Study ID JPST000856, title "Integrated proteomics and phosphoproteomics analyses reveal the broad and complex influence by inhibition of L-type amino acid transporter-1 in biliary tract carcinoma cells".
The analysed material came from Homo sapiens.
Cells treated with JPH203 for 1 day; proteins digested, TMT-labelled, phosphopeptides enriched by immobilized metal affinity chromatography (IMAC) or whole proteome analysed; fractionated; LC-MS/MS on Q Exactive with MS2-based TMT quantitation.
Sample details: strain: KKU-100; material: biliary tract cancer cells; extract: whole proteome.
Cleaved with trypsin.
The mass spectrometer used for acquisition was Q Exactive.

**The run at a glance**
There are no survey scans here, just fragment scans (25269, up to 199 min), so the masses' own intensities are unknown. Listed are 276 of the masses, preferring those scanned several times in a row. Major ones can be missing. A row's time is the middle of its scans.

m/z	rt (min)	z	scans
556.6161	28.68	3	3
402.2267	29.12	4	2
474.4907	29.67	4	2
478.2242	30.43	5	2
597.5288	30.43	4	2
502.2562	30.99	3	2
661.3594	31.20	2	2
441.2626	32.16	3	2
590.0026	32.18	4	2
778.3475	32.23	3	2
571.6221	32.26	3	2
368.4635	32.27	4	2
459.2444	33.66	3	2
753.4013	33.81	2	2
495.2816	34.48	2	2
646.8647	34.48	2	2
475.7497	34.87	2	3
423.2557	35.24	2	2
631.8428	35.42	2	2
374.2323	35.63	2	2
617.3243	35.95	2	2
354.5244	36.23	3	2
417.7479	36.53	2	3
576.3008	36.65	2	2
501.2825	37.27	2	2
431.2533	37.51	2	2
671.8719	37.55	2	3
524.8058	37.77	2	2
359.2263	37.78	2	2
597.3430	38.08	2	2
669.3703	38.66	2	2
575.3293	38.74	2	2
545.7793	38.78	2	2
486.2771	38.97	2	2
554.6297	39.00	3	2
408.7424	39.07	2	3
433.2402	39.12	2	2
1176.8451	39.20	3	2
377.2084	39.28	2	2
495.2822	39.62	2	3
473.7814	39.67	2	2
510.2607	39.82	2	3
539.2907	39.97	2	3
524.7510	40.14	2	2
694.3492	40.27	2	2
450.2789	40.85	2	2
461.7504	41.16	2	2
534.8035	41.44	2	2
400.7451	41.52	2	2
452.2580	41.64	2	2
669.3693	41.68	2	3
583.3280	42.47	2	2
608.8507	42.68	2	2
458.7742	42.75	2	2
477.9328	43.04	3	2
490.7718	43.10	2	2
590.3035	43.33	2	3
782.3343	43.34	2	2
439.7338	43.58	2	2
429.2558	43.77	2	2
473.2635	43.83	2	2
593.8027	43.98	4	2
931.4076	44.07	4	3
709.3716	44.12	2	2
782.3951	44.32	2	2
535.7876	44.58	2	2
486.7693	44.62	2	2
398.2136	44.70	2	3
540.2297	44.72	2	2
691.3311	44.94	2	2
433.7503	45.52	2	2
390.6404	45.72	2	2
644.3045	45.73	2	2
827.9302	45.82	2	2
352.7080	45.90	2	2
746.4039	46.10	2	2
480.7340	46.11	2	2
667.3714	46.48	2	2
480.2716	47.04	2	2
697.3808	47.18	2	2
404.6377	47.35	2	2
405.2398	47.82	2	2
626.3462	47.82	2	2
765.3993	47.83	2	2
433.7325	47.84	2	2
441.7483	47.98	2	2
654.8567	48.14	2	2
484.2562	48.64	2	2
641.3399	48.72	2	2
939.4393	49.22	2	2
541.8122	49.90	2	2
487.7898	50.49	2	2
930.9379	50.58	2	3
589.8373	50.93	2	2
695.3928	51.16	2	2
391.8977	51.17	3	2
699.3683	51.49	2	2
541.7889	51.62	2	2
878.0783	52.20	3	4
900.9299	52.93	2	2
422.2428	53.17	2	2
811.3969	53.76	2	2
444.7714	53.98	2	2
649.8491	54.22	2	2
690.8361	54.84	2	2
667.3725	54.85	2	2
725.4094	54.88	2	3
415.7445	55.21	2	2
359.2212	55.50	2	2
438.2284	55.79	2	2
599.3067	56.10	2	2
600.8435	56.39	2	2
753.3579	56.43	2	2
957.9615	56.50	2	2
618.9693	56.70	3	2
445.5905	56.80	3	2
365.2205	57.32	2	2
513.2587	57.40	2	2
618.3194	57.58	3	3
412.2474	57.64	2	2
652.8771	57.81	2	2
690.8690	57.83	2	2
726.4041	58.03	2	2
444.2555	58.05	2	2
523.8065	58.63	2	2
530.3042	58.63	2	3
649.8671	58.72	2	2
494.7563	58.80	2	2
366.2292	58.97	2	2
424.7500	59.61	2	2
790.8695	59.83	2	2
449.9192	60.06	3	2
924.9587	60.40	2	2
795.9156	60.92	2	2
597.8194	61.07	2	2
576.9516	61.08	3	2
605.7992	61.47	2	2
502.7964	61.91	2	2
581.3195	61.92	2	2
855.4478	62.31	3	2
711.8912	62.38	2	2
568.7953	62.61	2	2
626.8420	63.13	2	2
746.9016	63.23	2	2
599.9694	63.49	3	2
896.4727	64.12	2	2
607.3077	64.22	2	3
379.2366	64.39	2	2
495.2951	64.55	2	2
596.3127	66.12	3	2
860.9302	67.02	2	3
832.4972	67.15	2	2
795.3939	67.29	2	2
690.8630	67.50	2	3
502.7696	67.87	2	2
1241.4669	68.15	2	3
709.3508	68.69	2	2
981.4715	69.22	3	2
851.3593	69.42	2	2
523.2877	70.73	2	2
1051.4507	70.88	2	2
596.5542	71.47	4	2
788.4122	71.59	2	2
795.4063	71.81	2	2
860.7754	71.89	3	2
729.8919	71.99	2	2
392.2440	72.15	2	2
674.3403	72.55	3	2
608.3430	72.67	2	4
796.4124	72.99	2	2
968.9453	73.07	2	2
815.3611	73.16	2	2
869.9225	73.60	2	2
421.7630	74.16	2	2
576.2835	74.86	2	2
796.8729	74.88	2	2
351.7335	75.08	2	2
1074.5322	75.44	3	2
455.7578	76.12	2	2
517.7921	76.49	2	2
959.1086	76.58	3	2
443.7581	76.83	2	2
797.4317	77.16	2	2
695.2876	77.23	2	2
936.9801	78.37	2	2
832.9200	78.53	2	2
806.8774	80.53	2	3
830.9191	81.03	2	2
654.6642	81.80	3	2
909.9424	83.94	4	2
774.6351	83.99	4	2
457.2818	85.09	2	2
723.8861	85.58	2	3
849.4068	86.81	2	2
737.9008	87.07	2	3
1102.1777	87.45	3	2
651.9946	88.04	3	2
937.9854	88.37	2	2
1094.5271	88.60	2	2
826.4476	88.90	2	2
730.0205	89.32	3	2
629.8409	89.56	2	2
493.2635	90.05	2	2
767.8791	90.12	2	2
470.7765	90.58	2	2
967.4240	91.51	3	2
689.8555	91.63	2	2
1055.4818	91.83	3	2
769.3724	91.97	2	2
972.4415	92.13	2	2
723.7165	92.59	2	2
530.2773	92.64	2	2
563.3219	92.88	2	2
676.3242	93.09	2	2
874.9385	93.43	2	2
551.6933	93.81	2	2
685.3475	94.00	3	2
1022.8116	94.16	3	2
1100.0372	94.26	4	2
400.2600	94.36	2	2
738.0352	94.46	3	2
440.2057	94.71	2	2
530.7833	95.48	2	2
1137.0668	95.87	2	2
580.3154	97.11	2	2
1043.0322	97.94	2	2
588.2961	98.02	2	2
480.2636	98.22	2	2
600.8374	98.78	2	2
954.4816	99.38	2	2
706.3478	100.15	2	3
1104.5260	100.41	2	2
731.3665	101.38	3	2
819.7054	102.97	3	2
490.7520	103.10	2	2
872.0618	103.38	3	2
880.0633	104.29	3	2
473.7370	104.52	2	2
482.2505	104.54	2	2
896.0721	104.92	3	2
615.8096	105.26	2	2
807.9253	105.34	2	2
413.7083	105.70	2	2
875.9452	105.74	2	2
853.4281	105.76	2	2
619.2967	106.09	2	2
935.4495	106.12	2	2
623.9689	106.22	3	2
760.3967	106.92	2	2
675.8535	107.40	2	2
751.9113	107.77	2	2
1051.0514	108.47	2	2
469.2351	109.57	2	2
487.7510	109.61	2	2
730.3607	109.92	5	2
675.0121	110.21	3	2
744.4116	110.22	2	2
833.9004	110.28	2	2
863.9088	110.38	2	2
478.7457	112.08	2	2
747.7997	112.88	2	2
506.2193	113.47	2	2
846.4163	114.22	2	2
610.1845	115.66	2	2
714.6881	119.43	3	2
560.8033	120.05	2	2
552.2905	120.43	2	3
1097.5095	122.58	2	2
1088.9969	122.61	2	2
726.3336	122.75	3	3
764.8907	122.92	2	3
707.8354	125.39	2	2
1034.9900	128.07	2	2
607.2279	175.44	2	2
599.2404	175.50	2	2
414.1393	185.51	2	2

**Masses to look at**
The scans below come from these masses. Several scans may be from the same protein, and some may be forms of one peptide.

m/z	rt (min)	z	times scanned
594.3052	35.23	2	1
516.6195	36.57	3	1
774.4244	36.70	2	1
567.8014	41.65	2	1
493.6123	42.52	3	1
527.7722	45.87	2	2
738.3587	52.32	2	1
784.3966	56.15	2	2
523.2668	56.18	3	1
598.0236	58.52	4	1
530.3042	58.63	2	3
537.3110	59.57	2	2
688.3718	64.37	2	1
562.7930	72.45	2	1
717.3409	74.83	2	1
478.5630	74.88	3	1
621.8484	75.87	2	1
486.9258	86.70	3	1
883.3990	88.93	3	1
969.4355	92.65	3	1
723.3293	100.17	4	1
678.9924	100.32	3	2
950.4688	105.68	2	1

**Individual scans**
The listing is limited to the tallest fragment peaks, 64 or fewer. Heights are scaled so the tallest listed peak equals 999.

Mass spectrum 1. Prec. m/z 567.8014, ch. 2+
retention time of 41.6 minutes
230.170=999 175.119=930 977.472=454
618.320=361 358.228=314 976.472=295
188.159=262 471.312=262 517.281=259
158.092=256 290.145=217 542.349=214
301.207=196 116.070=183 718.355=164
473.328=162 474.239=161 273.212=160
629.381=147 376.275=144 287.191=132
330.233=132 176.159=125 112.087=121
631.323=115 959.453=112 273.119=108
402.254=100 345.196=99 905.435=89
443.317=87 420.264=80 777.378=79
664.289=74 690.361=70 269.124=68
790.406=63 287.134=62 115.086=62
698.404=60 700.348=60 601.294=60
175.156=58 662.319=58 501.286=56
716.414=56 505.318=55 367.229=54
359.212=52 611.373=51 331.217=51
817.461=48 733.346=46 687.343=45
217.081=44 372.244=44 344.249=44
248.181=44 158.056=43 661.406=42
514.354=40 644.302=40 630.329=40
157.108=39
Peaks accounted for:
- immonium R-NH3, 112.087
- y1-H2O, 157.108
- y1-NH3, 158.092
- y1, 175.119
- whole tag, 230.170
- y2-NH3, 273.119
- b1, 287.191
- y2, 290.145
- a2, 330.233
- b2, 358.228
- a3, 443.317
- b3, 471.312
- a4, 514.354
- b4, 542.349
- b5-H2O, 611.373
- b5, 629.381
- y6, 664.289
- b6-H2O, 698.404
- b6, 716.414
- y7, 777.378
Top hit: [TMT6plex]-GALASSEDR
Chance of being right: 99%
Source protein: Tapasin-related protein (TAPBPL, Q9BX59)

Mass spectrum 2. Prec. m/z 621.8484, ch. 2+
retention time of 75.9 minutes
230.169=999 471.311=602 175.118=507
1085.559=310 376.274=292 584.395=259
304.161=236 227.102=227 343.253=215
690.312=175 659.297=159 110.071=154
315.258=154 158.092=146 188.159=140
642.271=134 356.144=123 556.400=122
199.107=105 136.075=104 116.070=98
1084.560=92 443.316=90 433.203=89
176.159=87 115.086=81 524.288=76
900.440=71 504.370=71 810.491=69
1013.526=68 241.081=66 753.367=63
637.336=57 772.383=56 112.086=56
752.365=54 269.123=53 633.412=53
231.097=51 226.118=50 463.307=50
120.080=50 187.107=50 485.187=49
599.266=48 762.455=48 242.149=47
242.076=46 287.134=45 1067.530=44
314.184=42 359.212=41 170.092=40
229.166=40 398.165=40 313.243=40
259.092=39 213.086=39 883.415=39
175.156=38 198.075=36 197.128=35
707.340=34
Peaks accounted for:
- immonium R-NH3, 112.086
- y1-NH3, 158.092
- y1, 175.118
- whole tag, 230.169
- y2-NH3, 287.134
- y2, 304.161
- a1, 315.258
- b1, 343.253
- PEE internal, 356.144
- y3, 433.203
- a2, 443.316
- b2, 471.311
- PEEE internal, 485.187
- a3, 556.400
- b3, 584.395
- y5-NH3, 642.271
- y5, 659.297
- y6, 772.383
- b5, 810.491
- y7-NH3, 883.415
- y7, 900.440
Top hit: [TMT6plex]-LQIPEEER
Chance of being right: 99%
Source protein: Protein regulator of cytokinesis 1 (PRC1, O43663)

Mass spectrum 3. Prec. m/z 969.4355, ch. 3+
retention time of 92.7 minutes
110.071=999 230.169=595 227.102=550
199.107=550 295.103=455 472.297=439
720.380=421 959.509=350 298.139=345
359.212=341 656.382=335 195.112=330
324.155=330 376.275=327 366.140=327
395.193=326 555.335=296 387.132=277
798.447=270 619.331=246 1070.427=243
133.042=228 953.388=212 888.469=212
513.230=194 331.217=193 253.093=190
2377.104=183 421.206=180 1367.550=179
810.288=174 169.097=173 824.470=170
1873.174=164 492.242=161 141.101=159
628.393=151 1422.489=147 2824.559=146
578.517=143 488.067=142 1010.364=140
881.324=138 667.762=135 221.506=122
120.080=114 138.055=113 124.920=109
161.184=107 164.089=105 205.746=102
Peaks accounted for:
- immonium H, 110.071
- immonium C(cam), 133.042
- whole tag, 230.169
- PEA internal, 298.139
- PEP internal, 324.155
- a1, 331.217
- b1, 359.212
- C[Carbamidomethyl]PE internal, 387.132
- PPEA internal, 395.193
- PEPP internal, 421.206
- b2, 472.297
- PPPEA internal, 492.242
- y4, 513.230
- b3-CH4SO, 555.335
- b3, 619.331
- b4-CH4SO, 656.382
- b4, 720.380
- b6-CH4SO, 824.470
- b6, 888.469
- b7, 959.509
- y9, 1070.427
- y12, 1367.550
Top hit: [TMT6plex]-ELM[Oxidation]TPAAC[Carbamidomethyl]PEPPPEAPTEDDHDEL
Chance of being right: 90%
Source protein: Glucosidase 2 subunit beta (PRKCSH, P14314)

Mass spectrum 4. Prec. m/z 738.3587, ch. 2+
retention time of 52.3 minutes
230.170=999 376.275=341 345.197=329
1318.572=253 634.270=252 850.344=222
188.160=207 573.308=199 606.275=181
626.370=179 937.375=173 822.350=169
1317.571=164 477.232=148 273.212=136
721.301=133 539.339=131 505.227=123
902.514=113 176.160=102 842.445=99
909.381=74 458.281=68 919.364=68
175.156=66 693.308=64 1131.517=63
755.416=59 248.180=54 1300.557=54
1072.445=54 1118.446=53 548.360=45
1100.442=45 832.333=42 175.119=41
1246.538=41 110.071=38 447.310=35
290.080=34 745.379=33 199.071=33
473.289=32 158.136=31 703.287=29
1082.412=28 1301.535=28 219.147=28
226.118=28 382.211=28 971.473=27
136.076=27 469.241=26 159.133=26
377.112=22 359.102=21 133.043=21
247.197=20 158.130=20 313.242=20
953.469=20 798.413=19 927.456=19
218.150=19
Peaks accounted for:
- immonium C(cam), 133.043
- immonium Y, 136.076
- whole tag, 230.170
- C[Carbamidomethyl]E internal, 290.080
- b1, 345.197
- C[Carbamidomethyl]ES-H2O internal, 359.102
- y1, 376.275
- C[Carbamidomethyl]ES internal, 377.112
- a2, 477.232
- b2, 505.227
- y2, 539.339
- a3, 606.275
- y3, 626.370
- b3, 634.270
- a4, 693.308
- b4-H2O, 703.287
- b4, 721.301
- y4, 755.416
- a5, 822.350
- b5-H2O, 832.333
- y5, 842.445
- b5, 850.344
- a6, 909.381
- b6-H2O, 919.364
- b6, 937.375
- y6-H2O, 953.469
- a7, 1072.445
- b7, 1100.442
- y7, 1131.517
Top hit: [TMT6plex]-DC[Carbamidomethyl]ESESYK[TMT6plex]
Chance of being right: 99%
Source protein: Isoform 8 of SUN domain-containing protein 1 (SUN1, O94901-9) (or a close relative)

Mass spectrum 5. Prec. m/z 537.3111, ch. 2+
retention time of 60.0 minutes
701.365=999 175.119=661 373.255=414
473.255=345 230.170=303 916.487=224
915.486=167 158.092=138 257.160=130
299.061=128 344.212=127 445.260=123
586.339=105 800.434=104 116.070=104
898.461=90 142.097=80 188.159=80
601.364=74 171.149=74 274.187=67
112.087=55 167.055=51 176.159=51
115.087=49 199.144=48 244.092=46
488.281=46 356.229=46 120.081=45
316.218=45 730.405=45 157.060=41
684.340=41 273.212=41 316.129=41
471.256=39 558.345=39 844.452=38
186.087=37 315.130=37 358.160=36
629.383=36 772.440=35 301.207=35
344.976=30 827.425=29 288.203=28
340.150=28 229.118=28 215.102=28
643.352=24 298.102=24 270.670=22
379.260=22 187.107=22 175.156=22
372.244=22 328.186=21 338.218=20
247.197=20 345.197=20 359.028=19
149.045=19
Peaks accounted for:
- immonium R-NH3, 112.087
- y1-NH3, 158.092
- VV-CO internal, 171.149
- y1, 175.119
- DV-CO internal, 187.107
- VV internal, 199.144
- DV internal, 215.102
- ID internal, 229.118
- whole tag, 230.170
- y2-NH3, 257.160
- y2, 274.187
- a1, 316.218
- IDV internal, 328.186
- EID-H2O internal, 340.150
- b1, 344.212
- y3-NH3, 356.229
- EID internal, 358.160
- y3, 373.255
- a2, 445.260
- y4-NH3, 471.256
- b2, 473.255
- y4, 488.281
- a3, 558.345
- b3, 586.339
- y5, 601.364
- b4-NH3, 684.340
- b4, 701.365
- y6, 730.405
- a5, 772.440
- b5, 800.434
Top hit: [TMT6plex]-NEIDVVR
Chance of being right: 99%
Source protein: Tumor necrosis factor receptor superfamily member 10A (TNFRSF10A, O00220)

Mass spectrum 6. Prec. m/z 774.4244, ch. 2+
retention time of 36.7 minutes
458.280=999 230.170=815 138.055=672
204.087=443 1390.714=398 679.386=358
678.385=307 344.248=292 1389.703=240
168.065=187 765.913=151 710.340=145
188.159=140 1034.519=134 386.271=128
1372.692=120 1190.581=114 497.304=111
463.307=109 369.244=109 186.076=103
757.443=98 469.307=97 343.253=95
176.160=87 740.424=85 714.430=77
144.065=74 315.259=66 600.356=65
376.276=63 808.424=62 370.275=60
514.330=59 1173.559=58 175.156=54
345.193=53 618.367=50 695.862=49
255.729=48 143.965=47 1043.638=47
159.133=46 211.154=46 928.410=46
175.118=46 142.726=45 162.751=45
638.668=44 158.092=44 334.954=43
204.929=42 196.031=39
Peaks accounted for:
- whole tag, 230.170
- y1, 376.276
- b1, 386.271
- y2, 463.307
- b2-NH3, 497.304
- b2, 514.330
- y4, 679.386
- b4, 740.424
- p-NH3²⁺, 765.913
- y5, 808.424
- y7, 1034.519
Top hit: [TMT6plex]-RQPEESESK[TMT6plex]
Chance of being right: 99%
Source protein: Protein SON (SON, P18583)

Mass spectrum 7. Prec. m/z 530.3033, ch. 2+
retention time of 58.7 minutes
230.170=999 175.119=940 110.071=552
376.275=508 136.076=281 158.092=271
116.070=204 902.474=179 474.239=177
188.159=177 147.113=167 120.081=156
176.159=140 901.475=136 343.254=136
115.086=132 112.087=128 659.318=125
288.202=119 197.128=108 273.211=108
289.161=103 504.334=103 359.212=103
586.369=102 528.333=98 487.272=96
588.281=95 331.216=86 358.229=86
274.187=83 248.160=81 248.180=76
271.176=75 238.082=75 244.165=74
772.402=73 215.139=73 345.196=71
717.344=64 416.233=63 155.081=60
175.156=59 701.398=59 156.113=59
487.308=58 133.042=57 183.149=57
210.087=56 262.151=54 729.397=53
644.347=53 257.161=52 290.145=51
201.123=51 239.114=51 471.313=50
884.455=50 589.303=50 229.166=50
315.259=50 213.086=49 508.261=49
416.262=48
Peaks accounted for:
- immonium R-NH3, 112.087
- y1-NH3, 158.092
- y1, 175.119
- whole tag, 230.170
- y2-NH3, 271.176
- y2, 288.202
- a1, 331.216
- b1, 359.212
- b2, 474.239
- y5, 586.369
- b3, 588.281
- b4, 659.318
- y6, 701.398
- b5, 772.402
Top hit: [TMT6plex]-EN[Deamidated]NALLR
Chance of being right: 95%
Runners-up: [TMT6plex]-ENADIIR, probability 5%
Another sequence also explains some of the peaks.
Source protein: Nuclear receptor coactivator 3 (NCOA3, Q9Y6Q9)

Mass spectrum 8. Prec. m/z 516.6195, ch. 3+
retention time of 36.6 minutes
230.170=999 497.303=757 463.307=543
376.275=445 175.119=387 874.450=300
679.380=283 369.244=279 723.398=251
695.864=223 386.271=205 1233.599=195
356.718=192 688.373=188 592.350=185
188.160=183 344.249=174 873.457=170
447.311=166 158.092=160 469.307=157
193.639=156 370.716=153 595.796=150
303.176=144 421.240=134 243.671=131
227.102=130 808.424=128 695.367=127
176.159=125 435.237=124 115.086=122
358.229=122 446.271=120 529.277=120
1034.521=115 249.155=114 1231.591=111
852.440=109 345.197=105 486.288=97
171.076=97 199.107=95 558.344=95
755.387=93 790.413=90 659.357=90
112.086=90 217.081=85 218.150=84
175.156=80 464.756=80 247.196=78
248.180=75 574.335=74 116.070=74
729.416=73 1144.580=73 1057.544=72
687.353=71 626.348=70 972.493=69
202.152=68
The same neutral mass as scan 6, in a different charge state and at about the same time. Shared peaks include scan 6's b1, y1, y2, y4, y5 and y7.
Peaks accounted for:
- immonium R-NH3, 112.086
- b1²⁺, 193.639
- whole tag, 230.170
- b2-NH3²⁺, 249.155
- b4²⁺, 370.716
- y1, 376.275
- b1, 386.271
- b5²⁺, 435.237
- y2, 463.307
- b2-NH3, 497.303
- y3-H2O, 574.335
- y3, 592.350
- y4, 679.380
- b4-NH3, 723.398
- y5-H2O, 790.413
- y5, 808.424
- b5-NH3, 852.440
- y7, 1034.521
Top hit: [TMT6plex]-RQPEESESK[TMT6plex]
Chance of being right: 99%
Source protein: Protein SON (SON, P18583)

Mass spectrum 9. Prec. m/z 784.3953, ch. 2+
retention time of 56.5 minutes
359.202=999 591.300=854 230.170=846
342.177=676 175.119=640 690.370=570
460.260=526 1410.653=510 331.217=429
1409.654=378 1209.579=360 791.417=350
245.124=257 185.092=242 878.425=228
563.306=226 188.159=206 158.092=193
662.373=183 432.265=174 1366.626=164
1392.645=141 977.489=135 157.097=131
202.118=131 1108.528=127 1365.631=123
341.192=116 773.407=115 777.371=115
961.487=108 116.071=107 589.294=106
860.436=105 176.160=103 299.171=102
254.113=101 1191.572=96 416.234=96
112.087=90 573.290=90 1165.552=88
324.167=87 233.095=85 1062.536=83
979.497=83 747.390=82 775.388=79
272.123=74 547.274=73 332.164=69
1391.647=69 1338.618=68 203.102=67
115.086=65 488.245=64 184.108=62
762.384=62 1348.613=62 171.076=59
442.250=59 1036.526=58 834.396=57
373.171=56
Peaks accounted for:
- immonium R-NH3, 112.087
- PS-CO internal, 157.097
- y1-NH3, 158.092
- y1, 175.119
- PS internal, 185.092
- TT internal, 203.102
- whole tag, 230.170
- TM internal, 233.095
- y2-NH3, 245.124
- a1, 331.217
- TMV internal, 332.164
- y3-H2O, 341.192
- y3-NH3, 342.177
- y3, 359.202
- a2, 432.265
- b2-H2O, 442.250
- b2, 460.260
- y4, 488.245
- a3, 563.306
- b3-H2O, 573.290
- y5, 589.294
- b3, 591.300
- a4, 662.373
- b4, 690.370
- b5-H2O, 773.407
- p-H2O²⁺, 775.388
- y7, 777.371
- b5, 791.417
- b6-H2O, 860.436
- y8, 878.425
- b7-H2O, 961.487
- y9, 977.489
- b7, 979.497
- b8-H2O, 1062.536
- y10, 1108.528
- b9-H2O, 1191.572
- b9, 1209.579
Top hit: [TMT6plex]-ETMVTSTTEPSR
Chance of being right: 99%
Source protein: Glucosidase 2 subunit beta (PRKCSH, P14314)

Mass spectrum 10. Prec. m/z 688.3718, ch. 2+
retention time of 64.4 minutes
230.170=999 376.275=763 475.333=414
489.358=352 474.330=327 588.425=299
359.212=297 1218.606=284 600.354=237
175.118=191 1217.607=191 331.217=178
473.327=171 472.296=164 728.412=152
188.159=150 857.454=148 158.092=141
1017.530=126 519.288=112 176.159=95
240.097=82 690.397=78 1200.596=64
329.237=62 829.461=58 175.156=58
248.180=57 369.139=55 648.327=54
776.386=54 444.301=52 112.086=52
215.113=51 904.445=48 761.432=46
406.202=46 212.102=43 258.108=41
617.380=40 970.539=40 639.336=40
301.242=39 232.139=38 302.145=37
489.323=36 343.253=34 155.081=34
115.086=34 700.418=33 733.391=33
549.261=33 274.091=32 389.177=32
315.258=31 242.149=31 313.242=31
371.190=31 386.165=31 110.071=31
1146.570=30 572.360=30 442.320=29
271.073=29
Peaks accounted for:
- immonium R-NH3, 112.086
- y1-NH3, 158.092
- y1, 175.118
- y2-NH3, 215.113
- whole tag, 230.170
- y2, 232.139
- y3-NH3, 302.145
- a1, 331.217
- b1, 359.212
- QEL internal, 371.190
- QQE internal, 386.165
- y4-NH3, 389.177
- y4, 406.202
- a2, 444.301
- b2, 472.296
- y5, 519.288
- a3, 572.360
- b3, 600.354
- y6, 648.327
- a4, 700.418
- b4, 728.412
- y7, 776.386
- a5, 829.461
- b5, 857.454
- y8, 904.445
- b6, 970.539
- y9, 1017.530
Top hit: [TMT6plex]-EIQQELSSGR
Chance of being right: 99%
Source protein: Protein SON (SON, P18583)

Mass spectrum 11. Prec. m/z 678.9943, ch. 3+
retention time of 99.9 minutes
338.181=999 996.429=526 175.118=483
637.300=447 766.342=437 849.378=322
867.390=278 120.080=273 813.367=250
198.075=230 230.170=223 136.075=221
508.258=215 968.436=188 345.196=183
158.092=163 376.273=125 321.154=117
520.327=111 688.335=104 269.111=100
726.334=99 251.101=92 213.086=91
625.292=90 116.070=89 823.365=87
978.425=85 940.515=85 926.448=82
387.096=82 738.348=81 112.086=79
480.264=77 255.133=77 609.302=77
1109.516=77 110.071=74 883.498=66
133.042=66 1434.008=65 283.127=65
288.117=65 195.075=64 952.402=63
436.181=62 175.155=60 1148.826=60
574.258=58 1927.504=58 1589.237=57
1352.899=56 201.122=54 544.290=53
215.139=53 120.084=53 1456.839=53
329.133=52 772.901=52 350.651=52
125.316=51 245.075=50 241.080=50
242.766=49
Peaks accounted for:
- immonium R-NH3, 112.086
- immonium Y, 136.075
- y1-NH3, 158.092
- y1, 175.118
- IS internal, 201.122
- whole tag, 230.170
- TAN[Deamidated] internal, 288.117
- y2-NH3, 321.154
- y2, 338.181
- b1, 345.196
- y3-NH3, 436.181
- a2, 480.264
- b2, 508.258
- a3, 609.302
- y5, 625.292
- b3, 637.300
- y6, 726.334
- a4, 738.348
- b4, 766.342
- y7, 813.367
- b5-H2O, 849.378
- b5, 867.390
- y8, 926.448
- a6, 968.436
- b6-H2O, 978.425
- b6, 996.429
- b7, 1109.516
Top hit: [TMT6plex]-DYEETELISTTAN[Deamidated]YR
Chance of being right: 99%
Source protein: Protein Red (IK, Q13123)

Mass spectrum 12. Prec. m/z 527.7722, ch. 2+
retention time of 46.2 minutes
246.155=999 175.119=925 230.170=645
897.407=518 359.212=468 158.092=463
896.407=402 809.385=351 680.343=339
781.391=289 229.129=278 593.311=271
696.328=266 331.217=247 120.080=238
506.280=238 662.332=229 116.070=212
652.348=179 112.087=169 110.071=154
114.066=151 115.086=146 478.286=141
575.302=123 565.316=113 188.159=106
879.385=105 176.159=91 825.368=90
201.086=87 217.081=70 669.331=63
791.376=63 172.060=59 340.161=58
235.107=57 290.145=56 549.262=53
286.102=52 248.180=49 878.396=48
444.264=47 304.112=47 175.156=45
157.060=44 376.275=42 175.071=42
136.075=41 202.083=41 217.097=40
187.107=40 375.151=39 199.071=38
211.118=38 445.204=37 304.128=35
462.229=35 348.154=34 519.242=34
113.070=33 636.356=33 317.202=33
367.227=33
Peaks accounted for:
- immonium R-NH3, 112.087
- immonium F, 120.080
- SS-H2O internal, 157.060
- y1-NH3, 158.092
- SS internal, 175.071
- y1, 175.119
- SE-H2O internal, 199.071
- EA internal, 201.086
- SE internal, 217.081
- FS-H2O internal, 217.097
- y2-NH3, 229.129
- whole tag, 230.170
- FS internal, 235.107
- y2, 246.155
- SSE-H2O internal, 286.102
- SSE internal, 304.112
- a1, 331.217
- b1, 359.212
- SSEA internal, 375.151
- y4-NH3, 445.204
- y4, 462.229
- a2, 478.286
- b2, 506.280
- y5, 549.262
- a3, 565.316
- b3-H2O, 575.302
- b3, 593.311
- a4, 652.348
- b4-H2O, 662.332
- b4, 680.343
- y6, 696.328
- a5, 781.391
- b5-H2O, 791.376
- b5, 809.385
Top hit: [TMT6plex]-EFSSEAR
Chance of being right: 99%
Source protein: Heat shock protein 75 kDa, mitochondrial (TRAP1, Q12931)

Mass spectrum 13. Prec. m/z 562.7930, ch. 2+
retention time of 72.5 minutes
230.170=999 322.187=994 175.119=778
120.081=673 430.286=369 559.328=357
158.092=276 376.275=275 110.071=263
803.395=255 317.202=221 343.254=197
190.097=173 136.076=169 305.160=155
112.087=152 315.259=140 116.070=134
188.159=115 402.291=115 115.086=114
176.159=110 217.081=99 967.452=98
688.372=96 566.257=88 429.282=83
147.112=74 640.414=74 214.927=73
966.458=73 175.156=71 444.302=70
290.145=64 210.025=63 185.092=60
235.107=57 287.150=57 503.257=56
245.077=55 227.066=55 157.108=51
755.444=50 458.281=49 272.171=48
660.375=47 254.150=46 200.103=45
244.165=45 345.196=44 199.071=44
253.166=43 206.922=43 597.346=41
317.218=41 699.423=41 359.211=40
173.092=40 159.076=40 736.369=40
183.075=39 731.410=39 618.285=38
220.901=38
Peaks accounted for:
- immonium R-NH3, 112.087
- immonium F, 120.081
- y1-H2O, 157.108
- y1-NH3, 158.092
- y1, 175.119
- TN[Deamidated]-H2O internal, 199.071
- TN[Deamidated] internal, 217.081
- N[Deamidated]E-H2O internal, 227.066
- whole tag, 230.170
- N[Deamidated]E internal, 245.077
- y2-NH3, 305.160
- a1, 315.259
- y2, 322.187
- b1, 343.254
- b2, 444.302
- b3, 559.328
- y4, 566.257
- a4, 660.375
- b4, 688.372
- b5, 803.395
Top hit: [TMT6plex]-LTN[Deamidated]EDFR
Chance of being right: 99%
Source protein: Protein Red (IK, Q13123)

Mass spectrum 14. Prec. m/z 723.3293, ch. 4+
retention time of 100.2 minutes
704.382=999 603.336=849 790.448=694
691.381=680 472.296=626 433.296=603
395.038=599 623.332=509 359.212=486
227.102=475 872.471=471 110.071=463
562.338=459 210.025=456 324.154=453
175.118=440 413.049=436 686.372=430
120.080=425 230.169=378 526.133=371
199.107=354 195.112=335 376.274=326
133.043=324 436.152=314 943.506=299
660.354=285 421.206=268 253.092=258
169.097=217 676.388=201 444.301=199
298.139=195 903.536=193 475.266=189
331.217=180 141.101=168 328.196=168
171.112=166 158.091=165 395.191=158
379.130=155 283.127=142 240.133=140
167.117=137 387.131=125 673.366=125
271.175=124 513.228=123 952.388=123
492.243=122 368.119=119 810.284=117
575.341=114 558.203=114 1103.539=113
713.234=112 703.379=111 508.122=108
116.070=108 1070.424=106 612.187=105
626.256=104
Relative to scan 3, the neutral mass is about 16.00 Da lighter. The peaks in common include that scan's b1, b2, y4 and y9. Moved by the same mass: that scan's b3 to 603.336, b4 to 704.382, b6 to 872.471, b7 to 943.506.
Peaks accounted for:
- immonium H, 110.071
- immonium C(cam), 133.043
- whole tag, 230.169
- PAA internal, 240.133
- PEA internal, 298.139
- PEP internal, 324.154
- a1, 331.217
- b1, 359.212
- DDH internal, 368.119
- C[Carbamidomethyl]PE internal, 387.131
- PPEA internal, 395.191
- PEPP internal, 421.206
- a2, 444.301
- b2, 472.296
- PPPEA internal, 492.243
- y4, 513.228
- PTEDD internal, 558.203
- a3, 575.341
- b3, 603.336
- PAAC[Carbamidomethyl]PE internal, 626.256
- a4, 676.388
- b4-H2O, 686.372
- b4, 704.382
- b6, 872.471
- b7, 943.506
- y9, 1070.424
- b8, 1103.539
Top hit: [TMT6plex]-ELMTPAAC[Carbamidomethyl]PEPPPEAPTEDDHDEL
Chance of being right: 90%
Source protein: Glucosidase 2 subunit beta (PRKCSH, P14314)

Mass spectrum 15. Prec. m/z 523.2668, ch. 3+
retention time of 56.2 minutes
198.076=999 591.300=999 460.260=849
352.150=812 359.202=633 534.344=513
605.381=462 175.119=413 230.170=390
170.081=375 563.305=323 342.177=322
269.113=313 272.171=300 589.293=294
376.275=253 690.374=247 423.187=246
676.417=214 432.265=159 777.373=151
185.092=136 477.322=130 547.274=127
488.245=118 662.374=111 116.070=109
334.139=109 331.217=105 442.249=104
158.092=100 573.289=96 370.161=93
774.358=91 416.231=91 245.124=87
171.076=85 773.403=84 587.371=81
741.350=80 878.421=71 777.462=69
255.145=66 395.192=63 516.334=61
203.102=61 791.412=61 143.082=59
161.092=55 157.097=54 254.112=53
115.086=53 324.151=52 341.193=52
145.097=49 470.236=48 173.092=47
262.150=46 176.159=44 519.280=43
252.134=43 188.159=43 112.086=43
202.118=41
The same neutral mass as scan 9, at another charge and at about the same time. The peaks in common include scan 9's b4, b5, y1, y3, y4, y5, y7 and y8.
Peaks accounted for:
- immonium R-NH3, 112.086
- PS-CO internal, 157.097
- y1-NH3, 158.092
- y1, 175.119
- PS internal, 185.092
- TT internal, 203.102
- whole tag, 230.170
- y2-NH3, 245.124
- y2, 262.150
- a1, 331.217
- y3-H2O, 341.193
- y3-NH3, 342.177
- y3, 359.202
- a2, 432.265
- b2-H2O, 442.249
- b2, 460.260
- y4-H2O, 470.236
- y4, 488.245
- a3, 563.305
- b3-H2O, 573.289
- y5, 589.293
- b3, 591.300
- a4, 662.374
- b4, 690.374
- b5-H2O, 773.403
- y7, 777.373
- b5, 791.412
- y8, 878.421
Top hit: [TMT6plex]-ETMVTSTTEPSR
Chance of being right: 99%
Source protein: Glucosidase 2 subunit beta (PRKCSH, P14314)

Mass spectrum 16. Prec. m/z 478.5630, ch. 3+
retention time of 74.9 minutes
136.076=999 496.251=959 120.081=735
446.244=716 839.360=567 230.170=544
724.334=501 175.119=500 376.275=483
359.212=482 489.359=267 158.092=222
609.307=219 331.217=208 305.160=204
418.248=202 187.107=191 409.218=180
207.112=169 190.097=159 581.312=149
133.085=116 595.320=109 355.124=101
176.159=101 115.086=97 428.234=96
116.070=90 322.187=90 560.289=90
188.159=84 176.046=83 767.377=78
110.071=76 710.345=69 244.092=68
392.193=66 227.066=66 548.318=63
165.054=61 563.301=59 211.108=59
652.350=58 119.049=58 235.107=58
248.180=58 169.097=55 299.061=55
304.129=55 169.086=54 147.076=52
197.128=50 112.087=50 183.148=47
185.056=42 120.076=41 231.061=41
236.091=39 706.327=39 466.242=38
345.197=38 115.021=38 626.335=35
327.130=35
Peaks accounted for:
- immonium R-NH3, 112.087
- immonium F, 120.081
- immonium Y, 136.076
- y1-NH3, 158.092
- VS-H2O internal, 169.097
- y1, 175.119
- VS internal, 187.107
- SF-CO internal, 207.112
- whole tag, 230.170
- DD internal, 231.061
- SF internal, 235.107
- y2-NH3, 305.160
- y2, 322.187
- a1, 331.217
- b1, 359.212
- y3-NH3, 392.193
- y3, 409.218
- a2, 418.248
- b2-H2O, 428.234
- b2, 446.244
- y4, 496.251
- a3, 581.312
- y5, 595.320
- b3, 609.307
- b4-H2O, 706.327
- y6, 710.345
- b4, 724.334
- b5, 839.360
Top hit: [TMT6plex]-ESYDDVSSFR
Chance of being right: 99%
Source protein: Probable rRNA-processing protein EBP2 (EBNA1BP2, Q99848)

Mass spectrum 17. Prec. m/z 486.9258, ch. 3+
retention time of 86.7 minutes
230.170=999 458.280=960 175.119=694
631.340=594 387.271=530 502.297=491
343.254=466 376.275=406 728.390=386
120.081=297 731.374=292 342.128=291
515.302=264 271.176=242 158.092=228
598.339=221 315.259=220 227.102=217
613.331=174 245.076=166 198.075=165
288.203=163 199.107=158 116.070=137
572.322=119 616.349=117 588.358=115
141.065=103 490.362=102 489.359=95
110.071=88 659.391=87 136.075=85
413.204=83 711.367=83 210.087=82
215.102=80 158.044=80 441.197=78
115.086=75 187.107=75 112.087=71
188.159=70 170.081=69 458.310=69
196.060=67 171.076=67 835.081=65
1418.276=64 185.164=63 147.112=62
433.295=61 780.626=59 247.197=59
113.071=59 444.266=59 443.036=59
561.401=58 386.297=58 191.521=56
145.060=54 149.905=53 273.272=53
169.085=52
Peaks accounted for:
- immonium R-NH3, 112.087
- y1-NH3, 158.092
- y1, 175.119
- DV-CO internal, 187.107
- PE-CO internal, 199.107
- DV internal, 215.102
- PE internal, 227.102
- whole tag, 230.170
- ED internal, 245.076
- y2-NH3, 271.176
- y2, 288.203
- a1, 315.259
- DPE internal, 342.128
- b1, 343.254
- y3, 387.271
- y7-H2O²⁺, 413.204
- PEDV internal, 441.197
- b2, 458.280
- y4, 502.297
- b3, 515.302
- a4, 588.358
- b4-H2O, 598.339
- y5-H2O, 613.331
- b4, 616.349
- y5, 631.340
- y6-NH3, 711.367
- y6, 728.390
- b5, 731.374
Top hit: [TMT6plex]-LN[Deamidated]GTDPEDVIR
Chance of being right: 99%
Source protein: Myosin regulatory light polypeptide 9 (MYL9, P24844) (or a close relative)

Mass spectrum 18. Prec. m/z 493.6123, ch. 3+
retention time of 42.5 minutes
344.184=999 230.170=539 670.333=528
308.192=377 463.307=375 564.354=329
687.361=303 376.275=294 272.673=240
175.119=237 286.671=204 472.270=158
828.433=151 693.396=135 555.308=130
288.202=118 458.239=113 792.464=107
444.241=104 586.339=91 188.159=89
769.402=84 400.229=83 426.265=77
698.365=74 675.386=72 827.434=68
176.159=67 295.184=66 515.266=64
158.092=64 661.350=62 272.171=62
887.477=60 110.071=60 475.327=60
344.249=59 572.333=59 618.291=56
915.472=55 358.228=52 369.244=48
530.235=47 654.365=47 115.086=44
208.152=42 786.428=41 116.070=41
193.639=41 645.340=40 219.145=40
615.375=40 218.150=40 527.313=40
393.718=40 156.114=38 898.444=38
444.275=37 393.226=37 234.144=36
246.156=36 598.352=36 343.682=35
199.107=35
Peaks accounted for:
- b1²⁺, 193.639
- whole tag, 230.170
- b3²⁺, 286.671
- b4²⁺, 344.184
- y1, 376.275
- b5²⁺, 393.718
- b2-NH3, 426.265
- b6²⁺, 458.239
- y2, 463.307
- b3-NH3, 555.308
- y3, 564.354
- b3, 572.333
- b4-NH3, 670.333
- y4-H2O, 675.386
- b4, 687.361
- y4, 693.396
- b5-NH3, 769.402
- b5, 786.428
- y5, 792.464
- a6, 887.477
- b6-NH3, 898.444
- b6, 915.472
Top hit: [TMT6plex]-RGEDVETSK[TMT6plex]
Chance of being right: 99%
Source protein: Endothelial differentiation-related factor 1 (EDF1, O60869)

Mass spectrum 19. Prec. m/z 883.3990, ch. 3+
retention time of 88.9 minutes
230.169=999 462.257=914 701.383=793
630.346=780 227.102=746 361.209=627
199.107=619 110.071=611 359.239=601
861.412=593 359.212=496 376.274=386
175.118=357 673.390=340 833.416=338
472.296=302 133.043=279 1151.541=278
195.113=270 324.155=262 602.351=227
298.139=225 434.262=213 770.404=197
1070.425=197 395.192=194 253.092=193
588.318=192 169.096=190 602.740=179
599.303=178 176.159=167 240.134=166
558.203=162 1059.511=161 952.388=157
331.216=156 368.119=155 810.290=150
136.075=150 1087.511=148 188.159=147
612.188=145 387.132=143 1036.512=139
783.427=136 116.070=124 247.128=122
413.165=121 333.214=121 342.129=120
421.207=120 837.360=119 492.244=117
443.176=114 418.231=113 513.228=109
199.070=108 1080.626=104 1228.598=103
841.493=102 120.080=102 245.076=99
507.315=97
Relative to scan 14, this peptide measures about 242.11 Da lighter. Recurring here: that scan's y4 and y9. Moved by the same mass: scan 14's b4 to 462.257 (b2 here), b6 to 630.346 (b4 here), b7 to 701.383 (b5 here), b8 to 861.412 (b6 here).
Peaks accounted for:
- immonium H, 110.071
- immonium C(cam), 133.043
- whole tag, 230.169
- PAA internal, 240.134
- PEA internal, 298.139
- PEP internal, 324.155
- a1, 333.214
- b1, 361.209
- DDH internal, 368.119
- C[Carbamidomethyl]PE internal, 387.132
- PPEA internal, 395.192
- PEPP internal, 421.207
- a2, 434.262
- PTED internal, 443.176
- b2, 462.257
- PPPEA internal, 492.244
- y4, 513.228
- PTEDD internal, 558.203
- a4, 602.351
- b4, 630.346
- a5, 673.390
- b5, 701.383
- a6, 833.416
- b6, 861.412
- a8, 1059.511
- y9, 1070.425
- b8, 1087.511
Top hit: [TMT6plex]-MTPAAC[Carbamidomethyl]PEPPPEAPTEDDHDEL
Chance of being right: 85%
Runners-up: none of these, probability 15%
Source protein: Glucosidase 2 subunit beta (PRKCSH, P14314)

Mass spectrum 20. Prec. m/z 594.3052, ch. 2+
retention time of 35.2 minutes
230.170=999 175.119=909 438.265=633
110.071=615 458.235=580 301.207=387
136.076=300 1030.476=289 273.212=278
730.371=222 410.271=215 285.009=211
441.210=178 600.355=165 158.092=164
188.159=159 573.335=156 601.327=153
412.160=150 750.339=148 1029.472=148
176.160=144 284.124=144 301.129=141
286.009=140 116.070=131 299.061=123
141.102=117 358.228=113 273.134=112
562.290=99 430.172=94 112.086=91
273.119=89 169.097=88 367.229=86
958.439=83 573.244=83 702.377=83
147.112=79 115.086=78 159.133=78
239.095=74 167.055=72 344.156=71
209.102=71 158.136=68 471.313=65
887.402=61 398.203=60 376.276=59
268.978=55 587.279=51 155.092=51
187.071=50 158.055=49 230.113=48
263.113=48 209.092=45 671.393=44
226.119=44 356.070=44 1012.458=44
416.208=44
Peaks accounted for:
- immonium H, 110.071
- immonium R-NH3, 112.086
- immonium Y, 136.076
- PA-CO internal, 141.102
- y1-NH3, 158.092
- PA internal, 169.097
- y1, 175.119
- AD internal, 187.071
- whole tag, 230.170
- y2-NH3, 273.119
- HY-CO internal, 273.134
- a1, 273.212
- PAD internal, 284.124
- HY internal, 301.129
- b1, 301.207
- y3-NH3, 344.156
- a2, 410.271
- HYE-H2O internal, 412.160
- HYE internal, 430.172
- b2, 438.265
- y4-NH3, 441.210
- y4, 458.235
- a3, 573.335
- y5, 587.279
- b3, 601.327
- a4, 702.377
- b4, 730.371
- y6, 750.339
- y7, 887.402
Top hit: [TMT6plex]-AHYEPADR
Chance of being right: 99%
Source protein: Mitogen-activated protein kinase kinase kinase kinase 4 (MAP4K4, O95819)

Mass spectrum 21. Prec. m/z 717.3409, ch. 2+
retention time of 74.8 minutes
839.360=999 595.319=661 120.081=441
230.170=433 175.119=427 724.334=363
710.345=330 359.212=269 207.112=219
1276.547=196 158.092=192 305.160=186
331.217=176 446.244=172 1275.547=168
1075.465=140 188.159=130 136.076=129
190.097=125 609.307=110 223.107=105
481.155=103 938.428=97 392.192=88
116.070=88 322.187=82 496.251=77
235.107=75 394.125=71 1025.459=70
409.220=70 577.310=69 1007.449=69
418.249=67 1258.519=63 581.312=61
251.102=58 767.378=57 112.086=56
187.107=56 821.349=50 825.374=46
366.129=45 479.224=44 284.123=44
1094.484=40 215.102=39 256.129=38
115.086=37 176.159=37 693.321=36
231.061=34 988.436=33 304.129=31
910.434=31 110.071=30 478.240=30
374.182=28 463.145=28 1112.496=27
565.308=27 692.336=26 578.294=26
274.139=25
The same neutral mass as scan 16, at another charge and at about the same time. Shared peaks include scan 16's b4, b5, y1, y2, y3, y4, y5 and y6.
Peaks accounted for:
- immonium R-NH3, 112.086
- immonium F, 120.081
- immonium Y, 136.076
- y1-NH3, 158.092
- y1, 175.119
- VS internal, 187.107
- SF-CO internal, 207.112
- DV internal, 215.102
- SY-CO internal, 223.107
- whole tag, 230.170
- DD internal, 231.061
- SF internal, 235.107
- SY internal, 251.102
- VSS-H2O internal, 256.129
- VSS internal, 274.139
- y2-NH3, 305.160
- y2, 322.187
- a1, 331.217
- b1, 359.212
- SYD internal, 366.129
- y3-NH3, 392.192
- YDD internal, 394.125
- y3, 409.220
- a2, 418.249
- b2, 446.244
- y4-H2O, 478.240
- y4-NH3, 479.224
- SYDD internal, 481.155
- y4, 496.251
- y5-H2O, 577.310
- y5-NH3, 578.294
- a3, 581.312
- y5, 595.319
- b3, 609.307
- y6-H2O, 692.336
- y6-NH3, 693.321
- y6, 710.345
- b4, 724.334
- b5-H2O, 821.349
- y7, 825.374
- b5, 839.360
- a6, 910.434
- b6, 938.428
- y8, 988.436
- b7-H2O, 1007.449
- b7, 1025.459
- y9, 1075.465
- b8-H2O, 1094.484
- b8, 1112.496
Top hit: [TMT6plex]-ESYDDVSSFR
Chance of being right: 99%
Source protein: Probable rRNA-processing protein EBP2 (EBNA1BP2, Q99848)

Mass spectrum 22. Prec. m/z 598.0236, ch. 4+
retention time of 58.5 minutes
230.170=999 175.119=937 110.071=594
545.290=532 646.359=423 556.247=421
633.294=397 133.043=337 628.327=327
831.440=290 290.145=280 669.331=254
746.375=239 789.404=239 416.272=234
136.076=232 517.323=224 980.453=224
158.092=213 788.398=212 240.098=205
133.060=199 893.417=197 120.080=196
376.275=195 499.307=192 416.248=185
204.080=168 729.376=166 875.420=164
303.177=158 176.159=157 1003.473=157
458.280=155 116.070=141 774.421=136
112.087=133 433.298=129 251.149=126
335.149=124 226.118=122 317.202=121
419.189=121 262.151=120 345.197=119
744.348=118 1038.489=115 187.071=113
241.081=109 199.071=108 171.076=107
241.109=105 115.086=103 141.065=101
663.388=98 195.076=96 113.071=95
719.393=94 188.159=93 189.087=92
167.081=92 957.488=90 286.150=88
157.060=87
Peaks accounted for:
- immonium H, 110.071
- immonium R-NH3, 112.087
- immonium C(cam), 133.043
- y1-NH3, 158.092
- y1, 175.119
- whole tag, 230.170
- y2, 290.145
- b1, 416.248
- y3, 419.189
- b2, 545.290
- y4, 556.247
- b3-H2O, 628.327
- y5, 669.331
- b4-H2O, 729.376
- y7, 893.417
- y8, 980.453
Top hit: [TMT6plex]-WETTSC[Carbamidomethyl]ADTQSSHLHEDR
Chance of being right: 99%
Source protein: Tapasin-related protein (TAPBPL, Q9BX59)

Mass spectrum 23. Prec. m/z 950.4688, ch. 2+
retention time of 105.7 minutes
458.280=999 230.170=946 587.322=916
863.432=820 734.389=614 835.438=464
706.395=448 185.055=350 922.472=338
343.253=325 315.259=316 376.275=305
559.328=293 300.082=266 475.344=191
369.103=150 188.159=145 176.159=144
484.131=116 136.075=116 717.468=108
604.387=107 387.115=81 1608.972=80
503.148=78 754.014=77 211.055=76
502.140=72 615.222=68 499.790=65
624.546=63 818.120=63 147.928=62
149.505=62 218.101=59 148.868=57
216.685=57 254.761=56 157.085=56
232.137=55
Peaks accounted for: none made
Top hit: not identified

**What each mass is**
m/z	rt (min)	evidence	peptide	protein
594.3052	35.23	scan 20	[TMT6plex]-AHYEPADR	MAP4K4
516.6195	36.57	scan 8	[TMT6plex]-RQPEESESK[TMT6plex]	SON
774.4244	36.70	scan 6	[TMT6plex]-RQPEESESK[TMT6plex]	SON
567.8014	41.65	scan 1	[TMT6plex]-GALASSEDR	TAPBPL
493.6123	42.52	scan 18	[TMT6plex]-RGEDVETSK[TMT6plex]	EDF1
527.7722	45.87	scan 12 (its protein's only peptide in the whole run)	[TMT6plex]-EFSSEAR	TRAP1 (rests on one peptide)
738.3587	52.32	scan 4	[TMT6plex]-DC[Carbamidomethyl]ESESYK[TMT6plex]	SUN1 (or a close relative)
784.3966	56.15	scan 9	[TMT6plex]-ETMVTSTTEPSR	PRKCSH
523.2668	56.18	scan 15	[TMT6plex]-ETMVTSTTEPSR	PRKCSH
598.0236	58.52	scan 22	[TMT6plex]-WETTSC[Carbamidomethyl]ADTQSSHLHEDR	TAPBPL
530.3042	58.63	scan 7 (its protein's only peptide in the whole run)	[TMT6plex]-EN[Deamidated]NALLR	NCOA3 (rests on one peptide)
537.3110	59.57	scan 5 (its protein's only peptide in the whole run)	[TMT6plex]-NEIDVVR	TNFRSF10A (rests on one peptide)
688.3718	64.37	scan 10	[TMT6plex]-EIQQELSSGR	SON
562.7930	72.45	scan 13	[TMT6plex]-LTN[Deamidated]EDFR	IK
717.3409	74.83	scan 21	[TMT6plex]-ESYDDVSSFR	EBNA1BP2
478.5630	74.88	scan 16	[TMT6plex]-ESYDDVSSFR	EBNA1BP2
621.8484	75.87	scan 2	[TMT6plex]-LQIPEEER	PRC1
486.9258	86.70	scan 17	[TMT6plex]-LN[Deamidated]GTDPEDVIR	MYL9 (or a close relative)
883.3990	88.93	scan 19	[TMT6plex]-MTPAAC[Carbamidomethyl]PEPPPEAPTEDDHDEL	PRKCSH
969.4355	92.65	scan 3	[TMT6plex]-ELM[Oxidation]TPAAC[Carbamidomethyl]PEPPPEAPTEDDHDEL	PRKCSH
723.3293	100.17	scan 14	[TMT6plex]-ELMTPAAC[Carbamidomethyl]PEPPPEAPTEDDHDEL	PRKCSH
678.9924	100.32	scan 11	[TMT6plex]-DYEETELISTTAN[Deamidated]YR	IK
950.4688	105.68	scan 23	unassigned	-

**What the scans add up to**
- Scans 1 and 22: 2 peptides of Tapasin-related protein (TAPBPL, Q9BX59). These scans cover residues 49-57 and 443-460 of its 468 residues.
- Scans 3, 9, 14, 15 and 19: 3 peptides of Glucosidase 2 subunit beta (PRKCSH, P14314). These scans cover residues 488-499 and 505-528 of its 528 residues.
- Scans 6, 8 and 10: 2 peptides of Protein SON (SON, P18583). These scans cover residues 19-28 and 131-139 of its 2426 residues.
- Scans 11 and 13: 2 peptides of Protein Red (IK, Q13123). These scans cover residues 31-37 and 113-127 of its 557 residues.